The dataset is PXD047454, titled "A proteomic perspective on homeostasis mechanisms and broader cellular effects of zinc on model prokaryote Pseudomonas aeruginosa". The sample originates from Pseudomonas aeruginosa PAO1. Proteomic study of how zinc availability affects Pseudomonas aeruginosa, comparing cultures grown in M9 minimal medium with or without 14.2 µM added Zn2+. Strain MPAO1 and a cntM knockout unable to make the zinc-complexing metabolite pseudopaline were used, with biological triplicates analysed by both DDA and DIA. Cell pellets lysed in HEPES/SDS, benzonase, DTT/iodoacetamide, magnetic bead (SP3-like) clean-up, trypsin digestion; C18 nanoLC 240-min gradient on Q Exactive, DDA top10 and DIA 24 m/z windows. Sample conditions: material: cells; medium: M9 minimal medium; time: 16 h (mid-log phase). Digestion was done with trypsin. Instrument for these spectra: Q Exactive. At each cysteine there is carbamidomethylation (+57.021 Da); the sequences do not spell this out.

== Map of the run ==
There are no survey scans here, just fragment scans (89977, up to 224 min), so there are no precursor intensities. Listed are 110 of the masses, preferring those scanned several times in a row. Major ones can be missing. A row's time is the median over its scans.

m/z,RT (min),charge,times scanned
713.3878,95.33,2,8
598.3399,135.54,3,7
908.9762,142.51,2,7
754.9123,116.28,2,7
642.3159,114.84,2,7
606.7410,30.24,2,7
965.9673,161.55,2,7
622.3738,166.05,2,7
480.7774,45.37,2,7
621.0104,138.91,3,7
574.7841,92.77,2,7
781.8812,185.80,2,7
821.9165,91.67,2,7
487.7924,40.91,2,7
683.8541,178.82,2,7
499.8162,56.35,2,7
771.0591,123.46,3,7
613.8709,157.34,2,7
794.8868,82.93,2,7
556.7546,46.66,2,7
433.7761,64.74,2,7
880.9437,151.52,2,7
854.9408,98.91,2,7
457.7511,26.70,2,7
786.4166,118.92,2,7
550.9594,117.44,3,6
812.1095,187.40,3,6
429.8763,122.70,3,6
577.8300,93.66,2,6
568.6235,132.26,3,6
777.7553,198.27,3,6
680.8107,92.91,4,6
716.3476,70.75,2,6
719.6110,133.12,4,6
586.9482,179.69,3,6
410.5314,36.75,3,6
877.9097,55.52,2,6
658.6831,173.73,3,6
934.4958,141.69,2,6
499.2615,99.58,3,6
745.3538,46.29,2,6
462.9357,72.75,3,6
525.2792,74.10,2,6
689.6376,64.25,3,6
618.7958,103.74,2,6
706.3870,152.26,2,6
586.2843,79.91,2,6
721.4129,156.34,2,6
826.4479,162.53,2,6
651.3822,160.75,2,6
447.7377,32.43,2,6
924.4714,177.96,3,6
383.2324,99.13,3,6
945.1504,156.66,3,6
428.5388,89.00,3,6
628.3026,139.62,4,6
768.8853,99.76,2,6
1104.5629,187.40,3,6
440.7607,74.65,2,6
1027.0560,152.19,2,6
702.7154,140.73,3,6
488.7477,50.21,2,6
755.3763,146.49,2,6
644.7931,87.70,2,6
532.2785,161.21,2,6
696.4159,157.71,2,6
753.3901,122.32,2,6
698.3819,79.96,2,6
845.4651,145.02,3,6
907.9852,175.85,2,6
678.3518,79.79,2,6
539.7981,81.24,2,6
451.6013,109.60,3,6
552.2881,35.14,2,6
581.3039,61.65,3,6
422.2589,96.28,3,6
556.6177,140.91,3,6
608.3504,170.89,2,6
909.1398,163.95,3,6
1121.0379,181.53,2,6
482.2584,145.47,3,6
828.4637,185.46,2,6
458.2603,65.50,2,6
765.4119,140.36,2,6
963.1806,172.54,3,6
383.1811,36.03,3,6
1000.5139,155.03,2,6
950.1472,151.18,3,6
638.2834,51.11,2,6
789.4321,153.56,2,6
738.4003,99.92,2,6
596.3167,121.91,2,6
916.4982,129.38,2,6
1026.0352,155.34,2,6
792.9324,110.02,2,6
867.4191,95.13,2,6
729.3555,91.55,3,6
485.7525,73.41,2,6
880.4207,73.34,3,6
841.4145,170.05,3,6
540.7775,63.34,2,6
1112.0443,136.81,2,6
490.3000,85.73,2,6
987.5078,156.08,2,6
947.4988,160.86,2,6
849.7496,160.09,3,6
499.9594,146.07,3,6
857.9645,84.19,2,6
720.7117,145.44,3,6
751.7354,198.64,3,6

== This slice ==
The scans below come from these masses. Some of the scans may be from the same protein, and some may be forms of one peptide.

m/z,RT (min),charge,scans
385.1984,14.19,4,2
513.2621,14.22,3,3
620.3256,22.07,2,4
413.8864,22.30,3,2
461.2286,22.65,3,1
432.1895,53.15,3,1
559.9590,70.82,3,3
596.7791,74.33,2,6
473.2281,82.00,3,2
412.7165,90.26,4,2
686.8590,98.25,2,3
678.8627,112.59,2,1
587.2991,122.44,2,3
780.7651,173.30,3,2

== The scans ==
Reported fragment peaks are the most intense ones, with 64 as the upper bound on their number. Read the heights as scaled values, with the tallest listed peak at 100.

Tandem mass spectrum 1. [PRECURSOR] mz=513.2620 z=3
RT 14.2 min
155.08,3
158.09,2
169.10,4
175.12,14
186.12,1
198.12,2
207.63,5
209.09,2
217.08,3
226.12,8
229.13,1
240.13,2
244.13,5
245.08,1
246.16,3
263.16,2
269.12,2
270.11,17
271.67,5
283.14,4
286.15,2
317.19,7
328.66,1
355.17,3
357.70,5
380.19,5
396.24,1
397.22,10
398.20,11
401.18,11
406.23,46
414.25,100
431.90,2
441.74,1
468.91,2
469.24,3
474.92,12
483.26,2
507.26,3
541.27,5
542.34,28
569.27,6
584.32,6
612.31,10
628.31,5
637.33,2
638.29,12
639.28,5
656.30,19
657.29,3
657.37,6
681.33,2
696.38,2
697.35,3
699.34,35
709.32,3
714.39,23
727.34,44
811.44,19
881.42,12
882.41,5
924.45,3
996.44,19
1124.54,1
Candidate sequences:
  DERPASAPGDKPAAR - 0.99
Protein: Ribosomal large subunit pseudouridine synthase B (rluB, Q9HZ55)
Fragment matches:
m/z 175.12: y1+
m/z 246.16: y2+
m/z 317.19: y3+
m/z 414.25: y4+
m/z 207.63: y4++
m/z 542.34: y5+
m/z 271.67: y5++
m/z 657.37: y6+
m/z 714.39: y7+
m/z 357.70: y7++
m/z 811.44: y8+
m/z 406.23: y8++
m/z 441.74: y9++
m/z 431.90: y13+++
m/z 474.92: y14+++
m/z 245.08: b2+
m/z 401.18: b3+
m/z 569.27: b5+
m/z 656.30: b6+
m/z 328.66: b6++
m/z 727.34: b7+
m/z 881.42: b9+
m/z 996.44: b10+
m/z 1124.54: b11+
m/z 158.09: y1-NH3+
m/z 229.13: y2-NH3+
m/z 396.24: y4-H2O+
m/z 397.22: y4-NH3+
m/z 263.16: y5-NH3++
m/z 696.38: y7-H2O+
m/z 638.29: b6-H2O+
m/z 639.28: b6-NH3+
m/z 709.32: b7-H2O+
m/z 355.17: b7-H2O++
m/z 217.08: a2+
m/z 541.27: a5+
m/z 628.31: a6+
m/z 699.34: a7+
m/z 507.26: p-H2O+++
m/z 155.08: internal PG
m/z 169.10: internal PA
m/z 226.12: internal APG
m/z 240.13: internal PAA
m/z 244.13: internal DK
m/z 270.11: internal PGD
m/z 286.15: internal ER
m/z 398.20: internal PGDK

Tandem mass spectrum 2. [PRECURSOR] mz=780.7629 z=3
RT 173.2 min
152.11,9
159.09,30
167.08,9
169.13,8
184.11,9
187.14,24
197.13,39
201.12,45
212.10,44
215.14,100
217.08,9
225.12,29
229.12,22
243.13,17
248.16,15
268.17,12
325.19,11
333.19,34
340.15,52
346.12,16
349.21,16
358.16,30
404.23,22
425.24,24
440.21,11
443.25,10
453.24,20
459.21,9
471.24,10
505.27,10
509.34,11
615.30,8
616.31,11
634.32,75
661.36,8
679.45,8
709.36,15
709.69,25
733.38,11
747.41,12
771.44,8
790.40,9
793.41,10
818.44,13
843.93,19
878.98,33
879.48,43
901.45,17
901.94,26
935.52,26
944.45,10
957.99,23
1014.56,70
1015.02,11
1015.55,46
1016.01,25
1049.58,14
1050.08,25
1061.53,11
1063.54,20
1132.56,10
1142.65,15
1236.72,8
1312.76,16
Candidate sequences:
  EIDILSEEVGLKPVALPGMTTK - 0.99
Protein: Ribosomal large subunit pseudouridine synthase B (rluB, Q9HZ55)
Fragment matches:
m/z 248.16: y2+
m/z 349.21: y3+
m/z 634.32: y6+
m/z 747.41: y7+
m/z 818.44: y8+
m/z 1014.56: y10+
m/z 1142.65: y11+
m/z 1312.76: y13+
m/z 878.98: y17++
m/z 935.52: y18++
m/z 1049.58: y20++
m/z 243.13: b2+
m/z 358.16: b3+
m/z 471.24: b4+
m/z 616.31: y6-H2O+
m/z 225.12: b2-H2O+
m/z 340.15: b3-H2O+
m/z 453.24: b4-H2O+
m/z 215.14: a2+
m/z 443.25: a4+
m/z 169.13: internal PV-CO
m/z 197.13: internal PV
m/z 201.12: internal LS
m/z 217.08: internal SE
m/z 229.12: internal ID
m/z 268.17: internal PVA
m/z 346.12: internal SEE
m/z 459.21: internal LSEE
m/z 879.48: y17++ M+1
m/z 1050.08: y20++ M+1

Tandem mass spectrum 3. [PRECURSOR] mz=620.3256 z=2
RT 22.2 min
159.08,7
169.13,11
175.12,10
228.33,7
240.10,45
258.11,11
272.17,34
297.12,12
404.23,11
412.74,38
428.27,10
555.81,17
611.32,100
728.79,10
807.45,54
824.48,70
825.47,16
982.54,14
Candidate sequences:
  EQGTPVAERPR - 0.99
Protein: Ribosomal large subunit pseudouridine synthase B (rluB, Q9HZ55)
Fragment matches:
m/z 175.12: y1+
m/z 272.17: y2+
m/z 428.27: y3+
m/z 824.48: y7+
m/z 412.74: y7++
m/z 982.54: y9+
m/z 555.81: y10++
m/z 258.11: b2+
m/z 807.45: y7-NH3+
m/z 404.23: y7-NH3++
m/z 240.10: b2-H2O+
m/z 297.12: b3-H2O+
m/z 611.32: p-H2O++
m/z 159.08: internal GT

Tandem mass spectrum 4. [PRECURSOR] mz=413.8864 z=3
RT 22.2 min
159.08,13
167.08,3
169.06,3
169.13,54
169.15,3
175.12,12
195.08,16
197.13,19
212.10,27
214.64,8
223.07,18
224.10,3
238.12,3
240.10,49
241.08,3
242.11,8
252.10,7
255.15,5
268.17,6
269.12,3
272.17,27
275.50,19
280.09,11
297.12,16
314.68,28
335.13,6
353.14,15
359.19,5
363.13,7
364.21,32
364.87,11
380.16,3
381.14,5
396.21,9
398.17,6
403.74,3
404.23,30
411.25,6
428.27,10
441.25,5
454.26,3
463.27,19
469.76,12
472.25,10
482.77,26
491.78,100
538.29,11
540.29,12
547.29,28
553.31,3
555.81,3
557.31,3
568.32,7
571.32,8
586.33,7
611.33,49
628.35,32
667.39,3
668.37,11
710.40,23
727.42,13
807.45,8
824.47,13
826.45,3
The same neutral mass as scan 3, in a different charge state and at about the same time. The peaks in common include scan 3's y1+, y2+, y3+, y7+ and y10++.
Candidate sequences:
  EQGTPVAERPR - 0.99
Protein: Ribosomal large subunit pseudouridine synthase B (rluB, Q9HZ55)
Fragment matches:
m/z 175.12: y1+
m/z 272.17: y2+
m/z 428.27: y3+
m/z 214.64: y3++
m/z 557.31: y4+
m/z 628.35: y5+
m/z 314.68: y5++
m/z 727.42: y6+
m/z 364.21: y6++
m/z 824.47: y7+
m/z 463.27: y8++
m/z 491.78: y9++
m/z 555.81: y10++
m/z 255.15: y2-NH3+
m/z 411.25: y3-NH3+
m/z 540.29: y4-NH3+
m/z 611.33: y5-NH3+
m/z 710.40: y6-NH3+
m/z 807.45: y7-NH3+
m/z 403.74: y7-H2O++
m/z 404.23: y7-NH3++
m/z 454.26: y8-H2O++
m/z 482.77: y9-H2O++
m/z 547.29: y10-NH3++
m/z 240.10: b2-H2O+
m/z 241.08: b2-NH3+
m/z 297.12: b3-H2O+
m/z 398.17: b4-H2O+
m/z 159.08: internal GT
m/z 169.13: internal PV-CO
m/z 197.13: internal PV
m/z 268.17: internal PVA
m/z 553.31: internal PVAER

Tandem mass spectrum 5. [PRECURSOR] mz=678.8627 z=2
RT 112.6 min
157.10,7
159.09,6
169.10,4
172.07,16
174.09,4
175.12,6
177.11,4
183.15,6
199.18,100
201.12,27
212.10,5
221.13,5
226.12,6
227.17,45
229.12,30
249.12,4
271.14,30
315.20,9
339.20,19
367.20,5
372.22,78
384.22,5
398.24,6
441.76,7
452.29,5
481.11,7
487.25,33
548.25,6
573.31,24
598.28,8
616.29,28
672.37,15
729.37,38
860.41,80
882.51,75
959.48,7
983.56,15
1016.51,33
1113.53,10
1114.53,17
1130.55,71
Candidate sequences:
  LLNGVMLEDGPAK - 0.99
Protein: Ribosomal large subunit pseudouridine synthase B (rluB, Q9HZ55)
Fragment matches:
m/z 315.20: y3+
m/z 372.22: y4+
m/z 487.25: y5+
m/z 616.29: y6+
m/z 729.37: y7+
m/z 860.41: y8+
m/z 959.48: y9+
m/z 1016.51: y10+
m/z 1130.55: y11+
m/z 227.17: b2+
m/z 398.24: b4+
m/z 201.12: y2-NH3+
m/z 598.28: y6-H2O+
m/z 1113.53: y11-NH3+
m/z 199.18: a2+
m/z 157.10: internal GV
m/z 169.10: internal PA
m/z 172.07: internal NG
m/z 226.12: internal GPA
m/z 271.14: internal NGV
m/z 384.22: internal LNGV

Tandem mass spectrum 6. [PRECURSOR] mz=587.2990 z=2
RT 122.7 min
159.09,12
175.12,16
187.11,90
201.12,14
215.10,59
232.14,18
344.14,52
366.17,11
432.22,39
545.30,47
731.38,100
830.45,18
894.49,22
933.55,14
Candidate sequences:
  DVEVWIAEGR - 0.99
Protein: Ribosomal large subunit pseudouridine synthase B (rluB, Q9HZ55)
Fragment matches:
m/z 175.12: y1+
m/z 232.14: y2+
m/z 432.22: y4+
m/z 545.30: y5+
m/z 731.38: y6+
m/z 830.45: y7+
m/z 215.10: b2+
m/z 344.14: b3+
m/z 187.11: a2+
m/z 159.09: imm. W

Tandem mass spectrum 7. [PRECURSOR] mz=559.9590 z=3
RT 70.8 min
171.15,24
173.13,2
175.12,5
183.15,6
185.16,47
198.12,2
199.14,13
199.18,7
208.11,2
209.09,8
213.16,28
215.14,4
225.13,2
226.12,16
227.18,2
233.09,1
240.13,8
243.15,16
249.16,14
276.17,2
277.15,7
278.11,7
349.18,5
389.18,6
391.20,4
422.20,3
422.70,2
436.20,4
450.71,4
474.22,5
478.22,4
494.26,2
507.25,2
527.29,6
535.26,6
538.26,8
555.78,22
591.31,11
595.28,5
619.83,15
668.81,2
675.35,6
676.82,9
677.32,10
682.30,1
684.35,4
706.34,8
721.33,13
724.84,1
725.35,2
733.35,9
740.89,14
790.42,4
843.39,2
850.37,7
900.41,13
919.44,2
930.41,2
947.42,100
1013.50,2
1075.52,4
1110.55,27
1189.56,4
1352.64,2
Candidate sequences:
  VLIYNKPEGEVCTR - 0.99
Protein: Ribosomal large subunit pseudouridine synthase B (rluB, Q9HZ55)
Fragment matches:
m/z 175.12: y1+
m/z 276.17: y2+
m/z 436.20: y3+
m/z 535.26: y4+
m/z 721.33: y6+
m/z 850.37: y7+
m/z 947.42: y8+
m/z 474.22: y8++
m/z 1075.52: y9+
m/z 538.26: y9++
m/z 1189.56: y10+
m/z 595.28: y10++
m/z 676.82: y11++
m/z 733.35: y12++
m/z 213.16: b2+
m/z 185.16: a2+
m/z 199.18: internal LI-CO
m/z 227.18: internal LI
m/z 243.15: internal NK
m/z 249.16: internal IY-CO
m/z 277.15: internal IY
m/z 278.11: internal YN
m/z 391.20: internal IYN
m/z 677.32: y11++ M+1
Probably mixed in: VVLEKPIGHDLESSR [z=3] - b2+ 199.14, y3+ 349.18, y4+ 478.22, y5+ 591.31, y6+ 706.34, y7+ 843.39, y8+ 900.41, y9+ 1013.50, y10+ 1110.55

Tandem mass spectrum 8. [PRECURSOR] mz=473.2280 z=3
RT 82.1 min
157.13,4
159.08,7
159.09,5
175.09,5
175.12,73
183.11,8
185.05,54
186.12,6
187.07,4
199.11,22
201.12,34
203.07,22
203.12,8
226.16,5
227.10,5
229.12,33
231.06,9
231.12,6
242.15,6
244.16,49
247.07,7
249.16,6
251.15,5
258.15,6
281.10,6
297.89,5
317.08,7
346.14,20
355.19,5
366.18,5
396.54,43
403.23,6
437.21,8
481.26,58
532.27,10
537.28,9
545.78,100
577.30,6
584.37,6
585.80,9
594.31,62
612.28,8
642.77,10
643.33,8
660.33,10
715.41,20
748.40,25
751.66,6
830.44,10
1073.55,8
Candidate sequences:
  DDPEGRPTIFDR - 0.99
Protein: Ribosomal large subunit pseudouridine synthase B (rluB, Q9HZ55)
Fragment matches:
m/z 175.12: y1+
m/z 437.21: y3+
m/z 748.40: y6+
m/z 481.26: y8++
m/z 545.78: y9++
m/z 594.31: y10++
m/z 396.54: y10+++
m/z 231.06: b2+
m/z 585.80: y10-NH3++
m/z 203.07: a2+
m/z 159.08: internal EG-CO
m/z 187.07: internal EG
m/z 199.11: internal PT
m/z 227.10: internal PE

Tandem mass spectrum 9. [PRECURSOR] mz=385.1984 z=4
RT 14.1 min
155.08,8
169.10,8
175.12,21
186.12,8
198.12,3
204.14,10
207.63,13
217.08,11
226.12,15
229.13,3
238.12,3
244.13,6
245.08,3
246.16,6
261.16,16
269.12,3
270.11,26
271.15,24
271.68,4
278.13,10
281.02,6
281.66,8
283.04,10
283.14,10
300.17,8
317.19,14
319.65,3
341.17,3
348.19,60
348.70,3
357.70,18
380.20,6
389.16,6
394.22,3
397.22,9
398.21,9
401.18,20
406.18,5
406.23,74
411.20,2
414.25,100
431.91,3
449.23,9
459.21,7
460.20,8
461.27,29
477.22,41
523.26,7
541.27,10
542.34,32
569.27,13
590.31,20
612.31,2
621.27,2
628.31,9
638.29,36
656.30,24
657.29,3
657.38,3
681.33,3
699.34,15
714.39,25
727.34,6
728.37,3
Same neutral mass as scan 1, at another charge and at about the same time. The peaks in common include that scan's y4+, y4++, y5+, y5++, y7+, y7++, y8++ and y13+++.
Candidate sequences:
  DERPASAPGDKPAAR - 0.99
Protein: Ribosomal large subunit pseudouridine synthase B (rluB, Q9HZ55)
Fragment matches:
m/z 175.12: y1+
m/z 246.16: y2+
m/z 317.19: y3+
m/z 414.25: y4+
m/z 207.63: y4++
m/z 542.34: y5+
m/z 271.68: y5++
m/z 714.39: y7+
m/z 357.70: y7++
m/z 406.23: y8++
m/z 271.15: y8+++
m/z 431.91: y13+++
m/z 245.08: b2+
m/z 401.18: b3+
m/z 569.27: b5+
m/z 656.30: b6+
m/z 727.34: b7+
m/z 229.13: y2-NH3+
m/z 300.17: y3-NH3+
m/z 397.22: y4-NH3+
m/z 348.70: y7-H2O++
m/z 638.29: b6-H2O+
m/z 319.65: b6-H2O++
m/z 217.08: a2+
m/z 541.27: a5+
m/z 628.31: a6+
m/z 699.34: a7+
m/z 155.08: internal PG
m/z 169.10: internal PA
m/z 226.12: internal APG
m/z 244.13: internal DK
m/z 270.11: internal PGD

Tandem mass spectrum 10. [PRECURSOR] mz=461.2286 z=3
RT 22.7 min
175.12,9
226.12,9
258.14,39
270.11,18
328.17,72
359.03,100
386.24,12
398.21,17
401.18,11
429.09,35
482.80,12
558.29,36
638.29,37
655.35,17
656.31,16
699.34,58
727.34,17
Relative to scan 1, the neutral mass is about 156.10 Da lighter. Shared peaks include that scan's b3+, b6+ and b7+. Shifted by that mass, divided by the ion's charge: that scan's y4+ to 258.14 (y3+ here), y5+ to 386.24 (y4+ here), y7+ to 558.29 (y6+ here), y8+ to 655.35 (y7+ here), y8++ to 328.17 (y7++ here).
Candidate sequences:
  DERPASAPGDKPAA - 0.90
Protein: Ribosomal large subunit pseudouridine synthase B (rluB, Q9HZ55)
Fragment matches:
m/z 258.14: y3+
m/z 386.24: y4+
m/z 558.29: y6+
m/z 655.35: y7+
m/z 328.17: y7++
m/z 401.18: b3+
m/z 656.31: b6+
m/z 727.34: b7+
m/z 398.21: y9-H2O++
m/z 638.29: b6-H2O+
m/z 699.34: a7+
m/z 226.12: internal APG
m/z 270.11: internal PGD

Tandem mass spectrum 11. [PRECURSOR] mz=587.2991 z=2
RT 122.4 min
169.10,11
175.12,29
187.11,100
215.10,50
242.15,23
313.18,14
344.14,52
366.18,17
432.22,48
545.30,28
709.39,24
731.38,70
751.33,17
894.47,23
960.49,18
Same precursor as scan 6 and at about the same time. The peaks in common include scan 6's b2+, b3+, y1+, y4+, y5+ and y6+.
Candidate sequences:
  DVEVWIAEGR - 0.99
Protein: Ribosomal large subunit pseudouridine synthase B (rluB, Q9HZ55)
Fragment matches:
m/z 175.12: y1+
m/z 432.22: y4+
m/z 545.30: y5+
m/z 731.38: y6+
m/z 215.10: b2+
m/z 344.14: b3+
m/z 187.11: a2+

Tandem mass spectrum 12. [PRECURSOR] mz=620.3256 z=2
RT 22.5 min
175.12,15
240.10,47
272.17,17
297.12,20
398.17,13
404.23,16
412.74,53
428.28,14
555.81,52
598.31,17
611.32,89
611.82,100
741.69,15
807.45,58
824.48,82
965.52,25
Same precursor as scan 3 and at about the same time. Shared peaks include scan 3's y1+, y2+, y3+, y7+, y7++ and y10++.
Candidate sequences:
  EQGTPVAERPR - 0.99
Protein: Ribosomal large subunit pseudouridine synthase B (rluB, Q9HZ55)
Fragment matches:
m/z 175.12: y1+
m/z 272.17: y2+
m/z 428.28: y3+
m/z 824.48: y7+
m/z 412.74: y7++
m/z 555.81: y10++
m/z 807.45: y7-NH3+
m/z 404.23: y7-NH3++
m/z 965.52: y9-NH3+
m/z 240.10: b2-H2O+
m/z 297.12: b3-H2O+
m/z 398.17: b4-H2O+
m/z 611.32: p-H2O++
m/z 611.82: p-H2O++ M+1

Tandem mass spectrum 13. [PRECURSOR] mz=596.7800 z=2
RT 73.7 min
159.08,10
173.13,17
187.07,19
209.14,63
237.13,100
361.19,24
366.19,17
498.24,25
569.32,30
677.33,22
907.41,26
Candidate sequences:
  GEVTEEMIER - 0.90
Protein: Ribosomal large subunit pseudouridine synthase B (rluB, Q9HZ55)
Fragment matches:
m/z 677.33: y5+
m/z 907.41: y7+
m/z 187.07: b2+
m/z 159.08: a2+

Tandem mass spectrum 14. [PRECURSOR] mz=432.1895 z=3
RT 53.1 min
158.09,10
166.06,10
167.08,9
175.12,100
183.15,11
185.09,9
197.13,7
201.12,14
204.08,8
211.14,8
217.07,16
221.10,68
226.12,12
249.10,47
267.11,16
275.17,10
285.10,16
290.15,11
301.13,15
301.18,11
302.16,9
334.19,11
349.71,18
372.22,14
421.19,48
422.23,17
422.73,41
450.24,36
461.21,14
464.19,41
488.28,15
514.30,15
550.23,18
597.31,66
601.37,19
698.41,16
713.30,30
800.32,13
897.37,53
Candidate sequences:
  LM[Oxidation]HPSYEMDR - 0.99
Protein: Ribosomal large subunit pseudouridine synthase B (rluB, Q9HZ55)
Fragment matches:
m/z 175.12: y1+
m/z 290.15: y2+
m/z 421.19: y3+
m/z 550.23: y4+
m/z 713.30: y5+
m/z 800.32: y6+
m/z 897.37: y7+
m/z 158.09: y1-NH3+
m/z 267.11: y4-NH3++
m/z 197.13: b2-CH4SO+
m/z 334.19: b3-CH4SO+

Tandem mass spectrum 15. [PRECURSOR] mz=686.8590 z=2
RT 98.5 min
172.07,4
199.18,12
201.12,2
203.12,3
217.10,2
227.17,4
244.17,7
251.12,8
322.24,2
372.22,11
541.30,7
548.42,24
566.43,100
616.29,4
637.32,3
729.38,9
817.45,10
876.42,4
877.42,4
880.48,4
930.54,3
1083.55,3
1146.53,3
Compared with scan 5, this peptide measures about 15.99 Da heavier. Shared peaks include scan 5's b2+, y4+, y6+ and y7+. Moved by the same mass: that scan's y8+ to 876.42, y11+ to 1146.53.
Candidate sequences:
  LLNGVM[Oxidation]LEDGPAK - 0.90
Protein: Ribosomal large subunit pseudouridine synthase B (rluB, Q9HZ55)
Fragment matches:
m/z 372.22: y4+
m/z 616.29: y6+
m/z 729.38: y7+
m/z 876.42: y8+
m/z 1146.53: y11+
m/z 227.17: b2+
m/z 201.12: y2-NH3+
m/z 199.18: a2+

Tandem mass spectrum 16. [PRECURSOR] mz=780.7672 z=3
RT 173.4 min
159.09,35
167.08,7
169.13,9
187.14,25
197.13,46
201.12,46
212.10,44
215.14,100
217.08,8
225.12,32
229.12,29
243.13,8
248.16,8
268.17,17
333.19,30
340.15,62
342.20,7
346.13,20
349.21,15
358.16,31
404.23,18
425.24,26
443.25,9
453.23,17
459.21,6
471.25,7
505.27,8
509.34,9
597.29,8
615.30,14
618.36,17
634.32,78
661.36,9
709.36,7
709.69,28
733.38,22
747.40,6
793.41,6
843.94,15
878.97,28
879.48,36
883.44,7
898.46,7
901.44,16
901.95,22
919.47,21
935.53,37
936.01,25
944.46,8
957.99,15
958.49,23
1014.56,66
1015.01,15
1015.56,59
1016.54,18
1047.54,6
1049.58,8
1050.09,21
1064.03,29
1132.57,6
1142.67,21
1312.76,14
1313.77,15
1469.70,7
The same precursor as scan 2 and at about the same time. Shared peaks include that scan's y6+, y7+, y10+, y11+, y13+, y17++, y18++ and y20++.
Candidate sequences:
  EIDILSEEVGLKPVALPGMTTK - 0.90
Protein: Ribosomal large subunit pseudouridine synthase B (rluB, Q9HZ55)
Fragment matches:
m/z 248.16: y2+
m/z 349.21: y3+
m/z 634.32: y6+
m/z 747.40: y7+
m/z 1014.56: y10+
m/z 1142.67: y11+
m/z 1312.76: y13+
m/z 878.97: y17++
m/z 935.53: y18++
m/z 1049.58: y20++
m/z 243.13: b2+
m/z 358.16: b3+
m/z 471.25: b4+
m/z 225.12: b2-H2O+
m/z 340.15: b3-H2O+
m/z 453.23: b4-H2O+
m/z 215.14: a2+
m/z 443.25: a4+
m/z 268.17: internal PVA
m/z 342.20: internal IDI
m/z 346.13: internal SEE
m/z 459.21: internal LSEE
m/z 879.48: y17++ M+1
m/z 1313.77: y13+ M+1

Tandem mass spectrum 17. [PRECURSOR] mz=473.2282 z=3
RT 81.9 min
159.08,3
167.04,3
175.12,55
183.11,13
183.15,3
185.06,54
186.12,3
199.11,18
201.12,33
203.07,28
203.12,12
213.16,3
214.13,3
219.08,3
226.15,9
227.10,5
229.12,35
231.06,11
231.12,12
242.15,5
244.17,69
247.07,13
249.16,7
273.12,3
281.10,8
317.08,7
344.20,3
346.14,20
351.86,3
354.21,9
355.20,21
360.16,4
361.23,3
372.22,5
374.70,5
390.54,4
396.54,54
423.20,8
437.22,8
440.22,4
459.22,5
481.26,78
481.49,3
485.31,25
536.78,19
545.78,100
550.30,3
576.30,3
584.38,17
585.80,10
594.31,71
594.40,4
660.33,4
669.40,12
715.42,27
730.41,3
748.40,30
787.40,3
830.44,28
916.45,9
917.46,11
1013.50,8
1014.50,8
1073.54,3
Same precursor as scan 8 and at about the same time. The peaks in common include scan 8's b2+, y1+, y3+, y6+, y8++, y9++, y10++ and y10+++.
Candidate sequences:
  DDPEGRPTIFDR - 0.99
Protein: Ribosomal large subunit pseudouridine synthase B (rluB, Q9HZ55)
Fragment matches:
m/z 175.12: y1+
m/z 437.22: y3+
m/z 550.30: y4+
m/z 748.40: y6+
m/z 374.70: y6++
m/z 481.26: y8++
m/z 545.78: y9++
m/z 594.31: y10++
m/z 396.54: y10+++
m/z 231.06: b2+
m/z 273.12: y2-NH3+
m/z 1073.54: y9-NH3+
m/z 536.78: y9-H2O++
m/z 585.80: y10-NH3++
m/z 203.07: a2+
m/z 199.11: internal PT
m/z 214.13: internal GR
m/z 227.10: internal PE
m/z 440.22: internal PEGR

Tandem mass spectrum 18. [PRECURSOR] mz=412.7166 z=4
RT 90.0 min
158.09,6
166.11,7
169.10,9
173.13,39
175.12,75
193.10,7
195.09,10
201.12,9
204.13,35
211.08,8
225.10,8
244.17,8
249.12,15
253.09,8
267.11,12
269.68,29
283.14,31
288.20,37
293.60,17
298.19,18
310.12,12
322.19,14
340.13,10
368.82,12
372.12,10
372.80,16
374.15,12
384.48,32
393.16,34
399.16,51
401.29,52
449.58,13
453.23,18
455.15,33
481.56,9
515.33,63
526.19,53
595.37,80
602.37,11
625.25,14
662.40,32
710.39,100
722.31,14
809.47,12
Candidate sequences:
  VDSHDAITVDGHLIR - 0.99
Protein: Ribosomal large subunit pseudouridine synthase B (rluB, Q9HZ55)
Fragment matches:
m/z 175.12: y1+
m/z 288.20: y2+
m/z 401.29: y3+
m/z 269.68: y4++
m/z 595.37: y5+
m/z 298.19: y5++
m/z 710.39: y6+
m/z 809.47: y7+
m/z 449.58: y12+++
m/z 158.09: y1-NH3+
m/z 310.12: internal DGH
m/z 340.13: internal DSH
m/z 455.15: internal DSHD

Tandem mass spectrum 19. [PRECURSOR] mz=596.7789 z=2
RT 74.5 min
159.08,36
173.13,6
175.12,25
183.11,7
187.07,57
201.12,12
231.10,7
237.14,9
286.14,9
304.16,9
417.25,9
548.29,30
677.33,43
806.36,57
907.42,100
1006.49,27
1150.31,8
Same precursor as scan 13. The peaks in common include scan 13's b2+, y5+ and y7+.
Candidate sequences:
  GEVTEEMIER - 0.99
Protein: Ribosomal large subunit pseudouridine synthase B (rluB, Q9HZ55)
Fragment matches:
m/z 175.12: y1+
m/z 304.16: y2+
m/z 417.25: y3+
m/z 548.29: y4+
m/z 677.33: y5+
m/z 806.36: y6+
m/z 907.42: y7+
m/z 1006.49: y8+
m/z 187.07: b2+
m/z 286.14: b3+
m/z 159.08: a2+
m/z 173.13: internal VT-CO
m/z 183.11: internal VT-H2O
m/z 201.12: internal VT
m/z 231.10: internal TE

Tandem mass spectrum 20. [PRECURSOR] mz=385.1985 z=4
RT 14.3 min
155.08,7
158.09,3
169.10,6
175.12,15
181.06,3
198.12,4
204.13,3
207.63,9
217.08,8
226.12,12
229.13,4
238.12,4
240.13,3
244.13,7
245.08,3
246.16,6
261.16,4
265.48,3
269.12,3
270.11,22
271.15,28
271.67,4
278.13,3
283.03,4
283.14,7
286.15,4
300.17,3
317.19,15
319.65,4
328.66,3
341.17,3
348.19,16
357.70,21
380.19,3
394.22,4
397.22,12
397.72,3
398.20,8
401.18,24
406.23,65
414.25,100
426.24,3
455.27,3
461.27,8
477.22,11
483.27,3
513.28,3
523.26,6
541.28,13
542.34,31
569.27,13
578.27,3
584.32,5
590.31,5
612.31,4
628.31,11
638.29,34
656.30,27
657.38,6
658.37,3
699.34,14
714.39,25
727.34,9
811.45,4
Same precursor as scan 9 and at about the same time. Shared peaks include scan 9's y4+, y4++, y5+, y5++, y7+, y7++, y8++ and y8+++.
Candidate sequences:
  DERPASAPGDKPAAR - 0.99
Protein: Ribosomal large subunit pseudouridine synthase B (rluB, Q9HZ55)
Fragment matches:
m/z 175.12: y1+
m/z 246.16: y2+
m/z 317.19: y3+
m/z 414.25: y4+
m/z 207.63: y4++
m/z 542.34: y5+
m/z 271.67: y5++
m/z 657.38: y6+
m/z 714.39: y7+
m/z 357.70: y7++
m/z 811.45: y8+
m/z 406.23: y8++
m/z 271.15: y8+++
m/z 245.08: b2+
m/z 401.18: b3+
m/z 569.27: b5+
m/z 656.30: b6+
m/z 328.66: b6++
m/z 727.34: b7+
m/z 158.09: y1-NH3+
m/z 229.13: y2-NH3+
m/z 300.17: y3-NH3+
m/z 397.22: y4-NH3+
m/z 397.72: y8-NH3++
m/z 638.29: b6-H2O+
m/z 319.65: b6-H2O++
m/z 217.08: a2+
m/z 541.28: a5+
m/z 628.31: a6+
m/z 699.34: a7+
m/z 155.08: internal PG
m/z 169.10: internal PA
m/z 226.12: internal APG
m/z 240.13: internal PAA
m/z 244.13: internal DK
m/z 270.11: internal PGD
m/z 286.15: internal ER
m/z 398.20: internal PGDK

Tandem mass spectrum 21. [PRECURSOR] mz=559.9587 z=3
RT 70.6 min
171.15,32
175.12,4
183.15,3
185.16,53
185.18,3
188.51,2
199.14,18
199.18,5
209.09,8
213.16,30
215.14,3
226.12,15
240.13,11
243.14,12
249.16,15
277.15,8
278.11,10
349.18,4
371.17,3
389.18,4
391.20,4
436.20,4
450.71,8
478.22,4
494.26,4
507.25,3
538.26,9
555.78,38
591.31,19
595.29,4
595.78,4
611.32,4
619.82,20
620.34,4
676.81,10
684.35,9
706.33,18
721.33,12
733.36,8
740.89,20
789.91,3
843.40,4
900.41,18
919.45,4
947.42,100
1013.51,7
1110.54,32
The same precursor as scan 7 and at about the same time. The peaks in common include scan 7's y1+, y3+, y6+, y8+, y9++, y10++, y11++ and y12++.
Candidate sequences:
  VLIYNKPEGEVCTR - 0.99
Protein: Ribosomal large subunit pseudouridine synthase B (rluB, Q9HZ55)
Fragment matches:
m/z 175.12: y1+
m/z 436.20: y3+
m/z 721.33: y6+
m/z 947.42: y8+
m/z 538.26: y9++
m/z 595.29: y10++
m/z 676.81: y11++
m/z 733.36: y12++
m/z 213.16: b2+
m/z 185.16: a2+
m/z 391.20: internal IYN
m/z 595.78: y10++ M+1
Probably mixed in: VVLEKPIGHDLESSR [z=3] - b2+ 199.14, y3+ 349.18, y5+ 591.31, y6+ 706.33, y8+ 900.41

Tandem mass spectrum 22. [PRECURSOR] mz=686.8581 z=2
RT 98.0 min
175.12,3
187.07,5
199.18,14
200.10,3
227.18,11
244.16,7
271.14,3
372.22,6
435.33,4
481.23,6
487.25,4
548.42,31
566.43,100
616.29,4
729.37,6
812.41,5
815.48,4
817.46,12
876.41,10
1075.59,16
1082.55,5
The same precursor as scan 15. The peaks in common include scan 15's b2+, y4+, y6+, y7+ and y8+.
Candidate sequences:
  LLNGVM[Oxidation]LEDGPAK - 0.99
Protein: Ribosomal large subunit pseudouridine synthase B (rluB, Q9HZ55)
Fragment matches:
m/z 372.22: y4+
m/z 487.25: y5+
m/z 616.29: y6+
m/z 729.37: y7+
m/z 876.41: y8+
m/z 227.18: b2+
m/z 812.41: y8-CH4SO+
m/z 1082.55: y11-CH4SO+
m/z 199.18: a2+
m/z 271.14: internal NGV

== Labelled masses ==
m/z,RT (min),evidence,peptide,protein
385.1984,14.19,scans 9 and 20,DERPASAPGDKPAAR,rluB
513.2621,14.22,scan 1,DERPASAPGDKPAAR,rluB
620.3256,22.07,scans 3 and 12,EQGTPVAERPR,rluB
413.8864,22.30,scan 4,EQGTPVAERPR,rluB
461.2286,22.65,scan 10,DERPASAPGDKPAA,rluB
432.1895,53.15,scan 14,LM[Oxidation]HPSYEMDR,rluB
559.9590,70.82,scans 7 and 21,VLIYNKPEGEVCTR,rluB
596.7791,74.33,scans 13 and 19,GEVTEEMIER,rluB
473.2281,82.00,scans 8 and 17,DDPEGRPTIFDR,rluB
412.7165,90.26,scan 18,VDSHDAITVDGHLIR,rluB
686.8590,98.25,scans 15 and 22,LLNGVM[Oxidation]LEDGPAK,rluB
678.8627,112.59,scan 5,LLNGVMLEDGPAK,rluB
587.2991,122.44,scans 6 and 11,DVEVWIAEGR,rluB
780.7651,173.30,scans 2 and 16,EIDILSEEVGLKPVALPGMTTK,rluB

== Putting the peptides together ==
- Scans 1, 2, 3, 4, 5, 6, 7, 8, 9, 10, 11, 12, 13, 14, 15, 16, 17, 18, 19, 20, 21 and 22: 11 peptides of Ribosomal large subunit pseudouridine synthase B (rluB, Q9HZ55). These scans cover residues 30-39, 53-67, 78-103, 138-147, 155-177, 246-267, 328-338 and 351-365 of its 386 residues.